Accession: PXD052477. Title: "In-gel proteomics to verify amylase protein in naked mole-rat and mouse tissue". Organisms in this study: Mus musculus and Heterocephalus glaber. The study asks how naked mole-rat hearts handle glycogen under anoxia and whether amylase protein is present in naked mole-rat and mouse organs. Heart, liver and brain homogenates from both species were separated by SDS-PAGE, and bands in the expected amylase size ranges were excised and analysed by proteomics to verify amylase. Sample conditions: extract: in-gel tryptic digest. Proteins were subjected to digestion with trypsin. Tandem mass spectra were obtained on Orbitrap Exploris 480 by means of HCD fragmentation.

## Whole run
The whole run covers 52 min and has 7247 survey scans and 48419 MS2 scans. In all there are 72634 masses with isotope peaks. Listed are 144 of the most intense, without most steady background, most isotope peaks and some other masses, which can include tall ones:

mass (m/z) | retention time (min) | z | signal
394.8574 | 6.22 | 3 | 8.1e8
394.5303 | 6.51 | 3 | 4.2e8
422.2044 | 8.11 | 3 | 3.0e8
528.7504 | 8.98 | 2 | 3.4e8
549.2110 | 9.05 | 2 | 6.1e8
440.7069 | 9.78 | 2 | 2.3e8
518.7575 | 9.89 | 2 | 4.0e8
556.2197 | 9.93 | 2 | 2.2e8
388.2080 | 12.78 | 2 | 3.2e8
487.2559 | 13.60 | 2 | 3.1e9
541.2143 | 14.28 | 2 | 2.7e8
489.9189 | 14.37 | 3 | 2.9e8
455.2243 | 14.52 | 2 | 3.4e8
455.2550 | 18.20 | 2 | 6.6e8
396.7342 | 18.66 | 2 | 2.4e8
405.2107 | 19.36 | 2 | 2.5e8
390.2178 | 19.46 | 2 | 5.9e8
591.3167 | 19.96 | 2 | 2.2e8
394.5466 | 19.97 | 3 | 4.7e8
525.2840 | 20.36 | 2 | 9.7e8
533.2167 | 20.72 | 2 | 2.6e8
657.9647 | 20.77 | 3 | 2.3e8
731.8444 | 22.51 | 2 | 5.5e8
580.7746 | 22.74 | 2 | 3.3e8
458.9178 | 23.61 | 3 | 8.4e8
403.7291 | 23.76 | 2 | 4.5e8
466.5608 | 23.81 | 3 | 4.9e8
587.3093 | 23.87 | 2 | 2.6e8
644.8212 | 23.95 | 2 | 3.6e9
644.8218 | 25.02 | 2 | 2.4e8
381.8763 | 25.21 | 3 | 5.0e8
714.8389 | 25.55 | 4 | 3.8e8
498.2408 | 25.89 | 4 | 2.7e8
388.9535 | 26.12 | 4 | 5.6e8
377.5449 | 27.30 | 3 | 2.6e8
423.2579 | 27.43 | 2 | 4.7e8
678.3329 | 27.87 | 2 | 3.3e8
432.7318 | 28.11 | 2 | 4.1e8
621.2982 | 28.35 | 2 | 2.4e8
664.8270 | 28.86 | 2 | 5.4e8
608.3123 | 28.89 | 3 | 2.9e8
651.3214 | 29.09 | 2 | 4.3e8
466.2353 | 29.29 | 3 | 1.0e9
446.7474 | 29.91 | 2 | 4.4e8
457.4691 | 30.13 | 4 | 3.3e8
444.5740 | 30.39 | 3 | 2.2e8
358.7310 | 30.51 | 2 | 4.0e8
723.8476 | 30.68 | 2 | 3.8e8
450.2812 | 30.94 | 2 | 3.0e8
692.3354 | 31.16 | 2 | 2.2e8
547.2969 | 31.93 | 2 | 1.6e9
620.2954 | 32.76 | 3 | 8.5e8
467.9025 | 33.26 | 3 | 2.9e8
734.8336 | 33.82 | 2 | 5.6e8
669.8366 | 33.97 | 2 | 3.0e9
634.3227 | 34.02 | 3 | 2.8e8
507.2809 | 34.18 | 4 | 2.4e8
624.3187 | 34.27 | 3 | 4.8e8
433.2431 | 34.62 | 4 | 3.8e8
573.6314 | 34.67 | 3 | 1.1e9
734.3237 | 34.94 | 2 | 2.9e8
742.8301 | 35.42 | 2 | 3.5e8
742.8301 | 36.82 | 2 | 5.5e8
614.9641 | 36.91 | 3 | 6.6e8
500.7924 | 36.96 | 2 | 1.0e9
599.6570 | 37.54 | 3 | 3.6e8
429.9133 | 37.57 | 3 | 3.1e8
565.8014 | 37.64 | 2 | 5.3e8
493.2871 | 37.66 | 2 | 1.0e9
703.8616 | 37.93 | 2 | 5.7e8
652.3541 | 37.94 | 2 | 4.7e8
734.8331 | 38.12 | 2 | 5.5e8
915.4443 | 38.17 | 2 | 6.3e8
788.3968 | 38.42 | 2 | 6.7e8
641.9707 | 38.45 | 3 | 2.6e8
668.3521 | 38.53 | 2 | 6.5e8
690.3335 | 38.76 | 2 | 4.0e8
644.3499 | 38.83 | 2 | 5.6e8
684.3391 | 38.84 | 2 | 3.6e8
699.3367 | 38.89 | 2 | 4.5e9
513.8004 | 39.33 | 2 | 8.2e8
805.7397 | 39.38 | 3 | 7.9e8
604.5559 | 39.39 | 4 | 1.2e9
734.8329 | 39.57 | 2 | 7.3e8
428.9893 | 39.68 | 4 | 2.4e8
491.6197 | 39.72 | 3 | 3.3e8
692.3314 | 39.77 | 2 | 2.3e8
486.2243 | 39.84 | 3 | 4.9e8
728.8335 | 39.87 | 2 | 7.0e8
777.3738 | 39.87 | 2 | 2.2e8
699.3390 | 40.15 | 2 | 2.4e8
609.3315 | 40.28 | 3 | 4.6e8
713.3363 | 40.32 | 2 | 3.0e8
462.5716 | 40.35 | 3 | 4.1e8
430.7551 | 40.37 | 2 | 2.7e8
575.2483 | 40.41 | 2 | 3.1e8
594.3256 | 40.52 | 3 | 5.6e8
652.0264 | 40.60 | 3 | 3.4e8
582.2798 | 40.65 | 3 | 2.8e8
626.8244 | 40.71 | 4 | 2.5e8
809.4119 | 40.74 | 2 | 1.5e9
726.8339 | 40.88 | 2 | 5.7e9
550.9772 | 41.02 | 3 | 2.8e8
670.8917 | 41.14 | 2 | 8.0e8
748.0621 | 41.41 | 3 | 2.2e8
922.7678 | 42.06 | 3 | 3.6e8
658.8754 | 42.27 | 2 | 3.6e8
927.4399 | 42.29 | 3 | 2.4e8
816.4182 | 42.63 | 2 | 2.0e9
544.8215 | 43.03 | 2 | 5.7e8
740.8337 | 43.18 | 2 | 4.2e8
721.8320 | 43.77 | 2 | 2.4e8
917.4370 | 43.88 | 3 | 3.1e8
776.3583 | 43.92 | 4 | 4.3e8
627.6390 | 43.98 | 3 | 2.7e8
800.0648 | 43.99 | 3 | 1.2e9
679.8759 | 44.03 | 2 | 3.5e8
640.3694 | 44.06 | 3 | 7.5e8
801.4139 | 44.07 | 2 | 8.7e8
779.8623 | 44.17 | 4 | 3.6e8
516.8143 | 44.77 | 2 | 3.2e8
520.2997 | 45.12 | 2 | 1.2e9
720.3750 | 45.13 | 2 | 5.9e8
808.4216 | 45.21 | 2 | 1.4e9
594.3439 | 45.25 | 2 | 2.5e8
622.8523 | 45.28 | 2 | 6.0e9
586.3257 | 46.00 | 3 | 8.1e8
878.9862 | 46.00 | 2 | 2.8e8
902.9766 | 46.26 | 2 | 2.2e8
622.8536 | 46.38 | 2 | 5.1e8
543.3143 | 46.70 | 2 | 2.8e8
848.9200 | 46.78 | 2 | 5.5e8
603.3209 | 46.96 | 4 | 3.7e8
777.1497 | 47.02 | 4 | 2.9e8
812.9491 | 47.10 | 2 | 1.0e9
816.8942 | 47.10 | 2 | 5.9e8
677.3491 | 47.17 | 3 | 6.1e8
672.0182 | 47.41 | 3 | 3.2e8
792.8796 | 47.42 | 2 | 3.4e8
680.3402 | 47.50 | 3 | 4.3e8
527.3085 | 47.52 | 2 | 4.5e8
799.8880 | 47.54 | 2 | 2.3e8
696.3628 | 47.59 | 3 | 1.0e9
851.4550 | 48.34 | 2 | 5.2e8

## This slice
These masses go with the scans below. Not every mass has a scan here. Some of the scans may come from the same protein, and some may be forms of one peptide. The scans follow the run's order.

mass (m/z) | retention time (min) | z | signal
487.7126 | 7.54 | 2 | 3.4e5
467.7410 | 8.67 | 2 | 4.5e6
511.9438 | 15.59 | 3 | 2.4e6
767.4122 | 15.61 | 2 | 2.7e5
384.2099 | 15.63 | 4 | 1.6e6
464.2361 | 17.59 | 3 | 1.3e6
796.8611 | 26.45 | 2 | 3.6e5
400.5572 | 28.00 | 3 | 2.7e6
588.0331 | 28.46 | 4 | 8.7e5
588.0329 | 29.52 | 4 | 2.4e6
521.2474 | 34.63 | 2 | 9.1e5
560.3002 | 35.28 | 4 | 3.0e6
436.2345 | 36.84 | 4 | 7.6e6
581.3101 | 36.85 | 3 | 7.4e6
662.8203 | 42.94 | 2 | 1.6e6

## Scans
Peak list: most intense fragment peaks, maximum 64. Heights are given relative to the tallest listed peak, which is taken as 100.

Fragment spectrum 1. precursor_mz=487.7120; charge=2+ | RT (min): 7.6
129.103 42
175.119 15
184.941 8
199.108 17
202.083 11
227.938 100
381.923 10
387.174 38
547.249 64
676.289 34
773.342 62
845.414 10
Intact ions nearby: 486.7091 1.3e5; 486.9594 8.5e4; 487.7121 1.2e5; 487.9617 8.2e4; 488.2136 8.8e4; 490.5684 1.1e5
Peak annotations: 175.119 (y1); 547.249 (y5); 676.289 (y6); 773.342 (y7); 387.174 (y7++); 202.083 (b2)
Candidates, best first:
* SNPEGAEDR | 99%
Protein: BRISC and BRCA1-A complex member 1 (Babam1, Q3UI43, Mus musculus)

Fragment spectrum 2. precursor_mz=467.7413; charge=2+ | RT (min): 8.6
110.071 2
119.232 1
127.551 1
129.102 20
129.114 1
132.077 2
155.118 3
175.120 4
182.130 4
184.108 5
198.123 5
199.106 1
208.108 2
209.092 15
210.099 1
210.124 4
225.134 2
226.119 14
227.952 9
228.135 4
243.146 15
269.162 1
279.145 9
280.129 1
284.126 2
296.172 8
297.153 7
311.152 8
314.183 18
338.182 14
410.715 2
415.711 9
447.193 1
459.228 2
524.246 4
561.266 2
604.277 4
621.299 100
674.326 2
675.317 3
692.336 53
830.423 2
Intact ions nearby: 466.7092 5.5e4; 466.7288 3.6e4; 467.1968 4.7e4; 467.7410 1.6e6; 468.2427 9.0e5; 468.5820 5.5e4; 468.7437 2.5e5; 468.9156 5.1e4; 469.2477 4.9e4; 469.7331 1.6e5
Peak annotations: 175.120 (y1); 338.182 (y2); 524.246 (y4); 621.299 (y5); 311.152 (y5++); 692.336 (y6); 410.715 (y7++); 243.146 (b2); 314.183 (b3); 604.277 (y5-NH3); 674.326 (y6-H2O); 225.134 (b2-H2O); 226.119 (b2-NH3); 296.172 (b3-H2O); 297.153 (b3-NH3); 459.228 (precursor-NH3++); 284.126 (PGE internal); 129.114 (Imm-R)
Candidates, best first:
* NKAPGEYR | 99%
Protein: Syntaxin-binding protein 1 (Stxbp1, O08599, Mus musculus)

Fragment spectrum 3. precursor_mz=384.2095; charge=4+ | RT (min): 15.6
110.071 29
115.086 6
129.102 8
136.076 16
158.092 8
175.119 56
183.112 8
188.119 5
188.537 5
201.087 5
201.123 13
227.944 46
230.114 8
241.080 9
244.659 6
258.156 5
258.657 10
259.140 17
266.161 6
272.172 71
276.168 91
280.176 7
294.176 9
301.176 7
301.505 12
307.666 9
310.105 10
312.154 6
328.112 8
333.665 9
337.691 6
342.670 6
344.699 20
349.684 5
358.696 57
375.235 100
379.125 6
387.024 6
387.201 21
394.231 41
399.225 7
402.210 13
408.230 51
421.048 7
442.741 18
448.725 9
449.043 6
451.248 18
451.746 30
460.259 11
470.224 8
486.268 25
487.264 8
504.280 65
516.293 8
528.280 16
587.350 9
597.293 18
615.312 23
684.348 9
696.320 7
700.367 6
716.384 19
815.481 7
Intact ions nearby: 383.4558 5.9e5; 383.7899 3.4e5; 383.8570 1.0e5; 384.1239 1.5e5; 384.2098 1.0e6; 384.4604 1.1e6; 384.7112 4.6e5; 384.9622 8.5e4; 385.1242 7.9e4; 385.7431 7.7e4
Peak annotations: 175.119 (y1); 276.168 (y2); 375.235 (y3); 188.119 (y3++); 504.280 (y4); 266.161 (b2); 258.657 (b4++); 294.176 (b5++); 716.384 (b6); 358.696 (b6++); 408.230 (b7++); 451.746 (b8++); 387.201 (b10+++); 158.092 (y1-NH3); 258.156 (y2-H2O); 259.140 (y2-NH3); 486.268 (y4-H2O); 615.312 (y5-NH3); 307.666 (y5-H2O++); 399.225 (b7-H2O++); 442.741 (b8-H2O++); 183.112 (VT-H2O internal); 201.087 (AE internal); 201.123 (VT internal); 110.071 (Imm-H)
Candidates, best first:
* HKHIAEVSQEVTR | 99%
Protein: Syntaxin-binding protein 1 (Stxbp1, O08599, Mus musculus)

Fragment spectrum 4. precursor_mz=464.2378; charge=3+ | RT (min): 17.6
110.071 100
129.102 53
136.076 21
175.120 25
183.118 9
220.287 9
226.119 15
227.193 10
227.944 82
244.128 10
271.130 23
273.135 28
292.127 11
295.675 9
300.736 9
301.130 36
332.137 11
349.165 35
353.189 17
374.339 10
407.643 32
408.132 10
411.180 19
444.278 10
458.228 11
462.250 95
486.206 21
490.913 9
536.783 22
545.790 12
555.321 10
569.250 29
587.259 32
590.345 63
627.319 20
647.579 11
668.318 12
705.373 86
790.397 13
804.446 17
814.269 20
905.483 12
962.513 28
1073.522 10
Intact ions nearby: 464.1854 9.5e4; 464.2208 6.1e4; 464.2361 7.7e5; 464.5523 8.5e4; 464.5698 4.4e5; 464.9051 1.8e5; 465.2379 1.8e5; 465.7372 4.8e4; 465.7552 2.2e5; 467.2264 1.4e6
Peak annotations: 175.120 (y1); 349.165 (y2); 462.250 (y3); 590.345 (y4); 295.675 (y4++); 705.373 (y5); 353.189 (y5++); 804.446 (y6); 905.483 (y7); 962.513 (y8); 545.790 (y9++); 627.319 (y10++); 301.130 (b2); 486.206 (b4); 587.259 (b5); 332.137 (y2-NH3); 536.783 (y9-H2O++); 411.180 (b3-H2O); 569.250 (b5-H2O); 668.318 (b6-H2O); 273.135 (a2); 458.228 (precursor-H2O+++); 244.128 (DK internal); 292.127 (YQ internal); 110.071 (Imm-H); 136.076 (Imm-Y)
Candidates, best first:
* HYQGTVDKLC(+71.04)R | 90%
Protein: Syntaxin-binding protein 1 (Stxbp1, O08599, Mus musculus)

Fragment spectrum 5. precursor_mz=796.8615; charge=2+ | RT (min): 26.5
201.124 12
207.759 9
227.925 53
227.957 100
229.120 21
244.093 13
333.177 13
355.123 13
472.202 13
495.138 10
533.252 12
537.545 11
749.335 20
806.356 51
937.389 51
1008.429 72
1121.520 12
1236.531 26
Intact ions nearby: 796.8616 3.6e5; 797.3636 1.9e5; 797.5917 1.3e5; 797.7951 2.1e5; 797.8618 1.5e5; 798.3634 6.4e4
Peak annotations: 333.177 (y3); 533.252 (y5); 749.335 (y7); 806.356 (y8); 937.389 (y9); 1008.429 (y10); 1121.520 (y11); 1236.531 (y12); 229.120 (b2); 472.202 (b4); 201.124 (a2); 244.093 (QD internal)
Candidates, best first:
* VEQDLAMGTDAEGEK | 99%
Protein: Syntaxin-binding protein 1 (Stxbp1, O08599, Mus musculus)

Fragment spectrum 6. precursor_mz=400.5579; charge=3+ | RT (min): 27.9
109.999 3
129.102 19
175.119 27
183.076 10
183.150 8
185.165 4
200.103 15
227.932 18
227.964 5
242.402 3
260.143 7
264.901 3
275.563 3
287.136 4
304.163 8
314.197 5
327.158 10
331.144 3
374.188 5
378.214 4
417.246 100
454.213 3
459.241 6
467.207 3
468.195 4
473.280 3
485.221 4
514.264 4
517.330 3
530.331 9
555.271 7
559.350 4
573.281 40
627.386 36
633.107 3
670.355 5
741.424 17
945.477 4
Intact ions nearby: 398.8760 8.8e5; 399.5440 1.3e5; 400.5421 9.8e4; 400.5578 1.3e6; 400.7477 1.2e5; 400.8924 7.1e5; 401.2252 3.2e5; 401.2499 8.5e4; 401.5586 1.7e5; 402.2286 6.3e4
Peak annotations: 175.119 (y1); 304.163 (y2); 417.246 (y3); 530.331 (y4); 627.386 (y5); 314.197 (y5++); 741.424 (y6); 200.103 (b2); 331.144 (b3); 459.241 (b4); 573.281 (b5); 287.136 (y2-NH3); 183.076 (b2-NH3); 555.271 (b5-H2O); 327.158 (b6-NH3++); 260.143 (MK internal); 374.188 (MKN internal)
Candidates, best first:
* AQMKNPILER | 99%
Protein: Syntaxin-binding protein 1 (Stxbp1, O08599, Mus musculus)

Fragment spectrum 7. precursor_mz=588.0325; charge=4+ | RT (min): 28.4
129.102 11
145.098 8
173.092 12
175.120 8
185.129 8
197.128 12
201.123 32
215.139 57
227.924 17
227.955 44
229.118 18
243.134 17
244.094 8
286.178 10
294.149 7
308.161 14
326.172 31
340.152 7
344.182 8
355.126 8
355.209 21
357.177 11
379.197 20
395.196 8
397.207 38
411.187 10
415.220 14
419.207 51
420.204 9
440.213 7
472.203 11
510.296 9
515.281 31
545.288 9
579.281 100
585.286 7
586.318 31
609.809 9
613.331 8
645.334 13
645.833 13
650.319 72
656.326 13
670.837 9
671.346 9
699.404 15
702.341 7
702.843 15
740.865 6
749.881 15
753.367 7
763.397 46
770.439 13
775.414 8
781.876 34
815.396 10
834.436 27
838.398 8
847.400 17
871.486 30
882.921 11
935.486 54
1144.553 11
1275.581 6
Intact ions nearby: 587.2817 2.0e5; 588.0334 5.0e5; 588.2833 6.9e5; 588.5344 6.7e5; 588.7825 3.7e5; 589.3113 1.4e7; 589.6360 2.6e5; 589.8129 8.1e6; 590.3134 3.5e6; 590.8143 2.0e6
Peak annotations: 175.120 (y1); 419.207 (y3); 775.414 (y6); 545.288 (y9++); 609.809 (y10++); 645.334 (y11++); 702.843 (y12++); 753.367 (y13++); 781.876 (y14++); 847.400 (y15++); 882.921 (y16++); 229.118 (b2); 357.177 (b3); 472.203 (b4); 585.286 (b5); 656.326 (b6); 355.209 (y3-CH4SO); 613.331 (y11-CH4SO++); 749.881 (y14-CH4SO++); 815.396 (y15-CH4SO++); 838.398 (y15-H2O++); 340.152 (b3-NH3); 201.123 (a2); 645.833 (y11++ M+1)
Candidates, best first:
* VEQDLAMGTDAEGEKIKDPM(+15.99)R | 99%
Protein: Syntaxin-binding protein 1 (Stxbp1, O08599, Mus musculus)

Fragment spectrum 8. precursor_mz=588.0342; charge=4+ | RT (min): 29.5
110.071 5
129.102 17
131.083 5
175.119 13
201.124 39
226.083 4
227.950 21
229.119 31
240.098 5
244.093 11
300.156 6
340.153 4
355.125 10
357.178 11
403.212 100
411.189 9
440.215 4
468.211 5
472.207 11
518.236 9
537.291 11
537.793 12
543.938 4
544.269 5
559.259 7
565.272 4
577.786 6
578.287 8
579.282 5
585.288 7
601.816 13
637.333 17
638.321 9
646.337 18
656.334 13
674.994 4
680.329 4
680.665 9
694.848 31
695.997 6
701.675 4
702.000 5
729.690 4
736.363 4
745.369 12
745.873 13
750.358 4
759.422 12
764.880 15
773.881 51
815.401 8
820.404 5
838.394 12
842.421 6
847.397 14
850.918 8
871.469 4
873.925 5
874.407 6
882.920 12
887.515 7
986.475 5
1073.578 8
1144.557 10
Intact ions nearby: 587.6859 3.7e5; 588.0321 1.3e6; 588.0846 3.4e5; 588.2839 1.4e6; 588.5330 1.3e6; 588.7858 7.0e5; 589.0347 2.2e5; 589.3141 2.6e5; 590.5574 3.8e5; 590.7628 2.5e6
The same precursor as scan 7. A modification may sit on another residue here, which would move the fragments between the two sites. Shared peaks include scan 7's b2, b3, b4, b5, b6, y1, y15++ and y16++.
Peak annotations: 175.119 (y1); 403.212 (y3); 518.236 (y4); 646.337 (y5); 759.422 (y6); 887.515 (y7); 1073.578 (y9); 537.291 (y9++); 601.816 (y10++); 637.333 (y11++); 694.848 (y12++); 745.369 (y13++); 773.881 (y14++); 847.397 (y15++); 565.272 (y15+++); 882.920 (y16++); 229.119 (b2); 357.178 (b3); 472.207 (b4); 585.288 (b5); 656.334 (b6); 736.363 (y13-H2O++); 764.880 (y14-H2O++); 815.401 (y15-CH4SO++); 838.394 (y15-H2O++); 850.918 (y16-CH4SO++); 873.925 (y16-H2O++); 874.407 (y16-NH3++); 340.153 (b3-NH3); 638.321 (b6-H2O); 201.124 (a2); 244.093 (QD internal); 300.156 (DLA internal); 537.793 (y9++ M+1); 745.873 (y13++ M+1)
Candidates, best first:
* VEQDLAM(+15.99)GTDAEGEKIKDPMR | 99%
Protein: Syntaxin-binding protein 1 (Stxbp1, O08599, Mus musculus)

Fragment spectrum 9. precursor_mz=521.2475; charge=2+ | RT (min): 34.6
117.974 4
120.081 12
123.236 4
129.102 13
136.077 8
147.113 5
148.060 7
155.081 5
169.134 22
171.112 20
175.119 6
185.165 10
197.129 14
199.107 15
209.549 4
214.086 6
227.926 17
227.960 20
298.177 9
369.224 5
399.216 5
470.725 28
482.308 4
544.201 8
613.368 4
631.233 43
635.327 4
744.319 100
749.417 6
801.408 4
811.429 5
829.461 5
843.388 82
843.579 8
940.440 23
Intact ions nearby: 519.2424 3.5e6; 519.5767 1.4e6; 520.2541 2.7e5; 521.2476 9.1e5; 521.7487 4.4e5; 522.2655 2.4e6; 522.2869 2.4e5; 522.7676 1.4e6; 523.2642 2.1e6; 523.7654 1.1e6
Peak annotations: 175.119 (y1); 744.319 (y5); 843.388 (y6); 940.440 (y7); 470.725 (y7++); 199.107 (b2); 298.177 (b3); 171.112 (a2); 169.134 (PV-CO internal); 197.129 (PV internal); 136.077 (Imm-Y)
Candidates, best first:
* TPVC(+57.02)VYM(+15.99)R | 99%
Protein: Tether containing UBX domain for GLUT4 (Aspscr1, Q8VBT9, Mus musculus)

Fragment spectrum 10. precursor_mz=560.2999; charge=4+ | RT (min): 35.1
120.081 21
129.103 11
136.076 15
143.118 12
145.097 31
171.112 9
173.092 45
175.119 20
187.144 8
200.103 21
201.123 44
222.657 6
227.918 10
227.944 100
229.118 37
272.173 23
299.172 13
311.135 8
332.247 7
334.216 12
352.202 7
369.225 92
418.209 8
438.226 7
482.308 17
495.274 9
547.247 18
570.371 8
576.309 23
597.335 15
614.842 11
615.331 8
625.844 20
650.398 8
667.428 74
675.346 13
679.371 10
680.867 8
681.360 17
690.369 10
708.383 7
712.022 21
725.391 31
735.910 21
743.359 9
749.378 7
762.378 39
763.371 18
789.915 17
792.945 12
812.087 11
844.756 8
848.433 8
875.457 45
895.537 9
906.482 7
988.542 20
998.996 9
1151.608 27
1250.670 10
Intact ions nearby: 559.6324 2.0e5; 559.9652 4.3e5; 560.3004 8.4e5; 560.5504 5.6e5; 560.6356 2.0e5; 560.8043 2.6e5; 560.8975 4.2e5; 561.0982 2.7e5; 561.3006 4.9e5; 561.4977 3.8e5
Peak annotations: 1151.608 (y10); 576.309 (y10++); 1250.670 (y11); 625.844 (y11++); 690.369 (y12++); 229.118 (b2); 679.371 (b13++); 129.103 (y1-H2O); 725.391 (y6-H2O); 681.360 (y12-H2O++); 201.123 (a2); 120.081 (Imm-F); 136.076 (Imm-Y)
Candidates, best first:
* LDDLVSKSEVLGTHSKAFYK via the M+1 peak | 40%
Protein: Synaptobrevin homolog YKT6 (YKT6, G5BIK5, Heterocephalus glaber), if the peptide is right

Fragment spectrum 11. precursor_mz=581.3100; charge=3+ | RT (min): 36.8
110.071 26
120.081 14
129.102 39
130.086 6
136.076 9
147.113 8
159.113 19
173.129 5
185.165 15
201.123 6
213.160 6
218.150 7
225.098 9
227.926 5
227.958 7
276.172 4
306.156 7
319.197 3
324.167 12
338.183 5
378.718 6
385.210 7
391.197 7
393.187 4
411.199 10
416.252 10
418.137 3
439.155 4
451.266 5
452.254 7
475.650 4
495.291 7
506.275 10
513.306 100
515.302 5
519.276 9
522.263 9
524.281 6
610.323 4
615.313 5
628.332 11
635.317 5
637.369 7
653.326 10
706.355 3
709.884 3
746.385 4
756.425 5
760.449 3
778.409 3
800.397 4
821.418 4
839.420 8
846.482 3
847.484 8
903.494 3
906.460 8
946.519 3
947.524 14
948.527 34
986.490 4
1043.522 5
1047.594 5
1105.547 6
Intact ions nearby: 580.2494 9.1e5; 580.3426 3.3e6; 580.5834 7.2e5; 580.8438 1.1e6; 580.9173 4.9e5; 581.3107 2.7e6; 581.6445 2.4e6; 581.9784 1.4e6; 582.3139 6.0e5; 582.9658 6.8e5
Peak annotations: 147.113 (y1); 218.150 (y2); 319.197 (y3); 416.252 (y4); 513.306 (y5); 628.332 (y6); 756.425 (y7); 378.718 (y7++); 903.494 (y8); 452.254 (y8++); 1105.547 (y10); 709.884 (y13++); 778.409 (y14++); 519.276 (y14+++); 324.167 (b3); 411.199 (b4); 524.281 (b5); 637.369 (b6); 839.420 (b8); 986.490 (b9); 615.313 (b11++); 129.102 (y1-H2O); 130.086 (y1-NH3); 201.123 (y2-NH3); 495.291 (y5-H2O); 610.323 (y6-H2O); 306.156 (b3-H2O); 393.187 (b4-H2O); 506.275 (b5-H2O); 821.418 (b8-H2O); 159.113 (a2); 225.098 (HS internal); 276.172 (FK internal); 338.183 (HSL internal); 391.197 (DFK internal); 451.266 (HSLI internal); 110.071 (Imm-H); 120.081 (Imm-F)
Candidates, best first:
* SVHSLISDFKDPPTAK | 99%
Protein: Syntaxin-binding protein 1 (Stxbp1, O08599, Mus musculus)

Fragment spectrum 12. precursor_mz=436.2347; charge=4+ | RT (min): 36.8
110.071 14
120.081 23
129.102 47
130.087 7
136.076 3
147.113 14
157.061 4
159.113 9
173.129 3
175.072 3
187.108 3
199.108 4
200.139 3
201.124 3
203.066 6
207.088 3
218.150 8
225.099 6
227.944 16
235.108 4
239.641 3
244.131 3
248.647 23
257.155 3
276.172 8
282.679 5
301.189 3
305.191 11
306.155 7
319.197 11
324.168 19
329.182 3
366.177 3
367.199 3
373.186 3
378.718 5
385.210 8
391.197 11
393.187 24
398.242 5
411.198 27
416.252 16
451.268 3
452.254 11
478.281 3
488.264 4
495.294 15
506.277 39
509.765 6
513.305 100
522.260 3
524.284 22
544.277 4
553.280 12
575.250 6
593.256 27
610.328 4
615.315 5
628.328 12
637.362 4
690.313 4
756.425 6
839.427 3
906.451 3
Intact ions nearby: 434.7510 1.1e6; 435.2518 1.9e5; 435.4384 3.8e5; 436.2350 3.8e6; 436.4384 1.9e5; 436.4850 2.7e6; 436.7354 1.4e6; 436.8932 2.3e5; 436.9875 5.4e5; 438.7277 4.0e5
Same neutral mass as scan 11, in a different charge state and at about the same time. Recurring here: scan 11's y2, y3, y4, y5, y6, y7, y7++ and y8++.
Peak annotations: 147.113 (y1); 218.150 (y2); 319.197 (y3); 416.252 (y4); 513.305 (y5); 257.155 (y5++); 628.328 (y6); 756.425 (y7); 378.718 (y7++); 452.254 (y8++); 509.765 (y9++); 553.280 (y10++); 187.108 (b2); 324.168 (b3); 411.198 (b4); 524.284 (b5); 637.362 (b6); 839.427 (b8); 615.315 (b11++); 129.102 (y1-H2O); 130.087 (y1-NH3); 200.139 (y2-H2O); 201.124 (y2-NH3); 301.189 (y3-H2O); 398.242 (y4-H2O); 495.294 (y5-H2O); 544.277 (y10-H2O++); 306.155 (b3-H2O); 393.187 (b4-H2O); 506.277 (b5-H2O); 159.113 (a2); 175.072 (SD-CO internal); 199.108 (PT internal); 203.066 (SD internal); 207.088 (HS-H2O internal); 225.099 (HS internal); 244.131 (KD internal); 276.172 (FK internal); 367.199 (PPTA internal); 391.197 (DFK internal); 451.268 (HSLI internal); 110.071 (Imm-H); 120.081 (Imm-F)
Candidates, best first:
* SVHSLISDFKDPPTAK | 99%
Protein: Syntaxin-binding protein 1 (Stxbp1, O08599, Mus musculus)

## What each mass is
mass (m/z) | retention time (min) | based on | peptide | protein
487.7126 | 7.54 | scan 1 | SNPEGAEDR | Babam1
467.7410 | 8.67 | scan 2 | NKAPGEYR | Stxbp1
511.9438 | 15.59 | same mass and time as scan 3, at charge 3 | HKHIAEVSQEVTR | Stxbp1
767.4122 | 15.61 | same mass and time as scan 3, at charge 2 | HKHIAEVSQEVTR | Stxbp1
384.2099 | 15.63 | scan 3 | HKHIAEVSQEVTR | Stxbp1
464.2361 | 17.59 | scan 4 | HYQGTVDKLC(+71.04)R | Stxbp1
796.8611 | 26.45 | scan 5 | VEQDLAMGTDAEGEK | Stxbp1
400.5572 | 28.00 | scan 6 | AQMKNPILER | Stxbp1
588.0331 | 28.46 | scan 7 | VEQDLAMGTDAEGEKIKDPM(+15.99)R | Stxbp1
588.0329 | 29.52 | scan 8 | VEQDLAM(+15.99)GTDAEGEKIKDPMR | Stxbp1
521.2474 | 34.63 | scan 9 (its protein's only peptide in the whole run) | TPVC(+57.02)VYM(+15.99)R | Aspscr1 (rests on one peptide)
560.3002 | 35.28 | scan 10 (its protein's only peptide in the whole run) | LDDLVSKSEVLGTHSKAFYK via the M+1 peak (only a guess) | YKT6, if the peptide is right (rests on one peptide)
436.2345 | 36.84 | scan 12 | SVHSLISDFKDPPTAK | Stxbp1
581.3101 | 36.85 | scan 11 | SVHSLISDFKDPPTAK | Stxbp1
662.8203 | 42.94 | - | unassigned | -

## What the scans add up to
- Scans 2, 3, 4, 5, 6, 7, 8, 11 and 12: 7 peptides of Syntaxin-binding protein 1 (Stxbp1, O08599, Mus musculus). These scans cover residues 83-98, 162-171, 293-305, 357-388 and 525-532 of its 594 residues.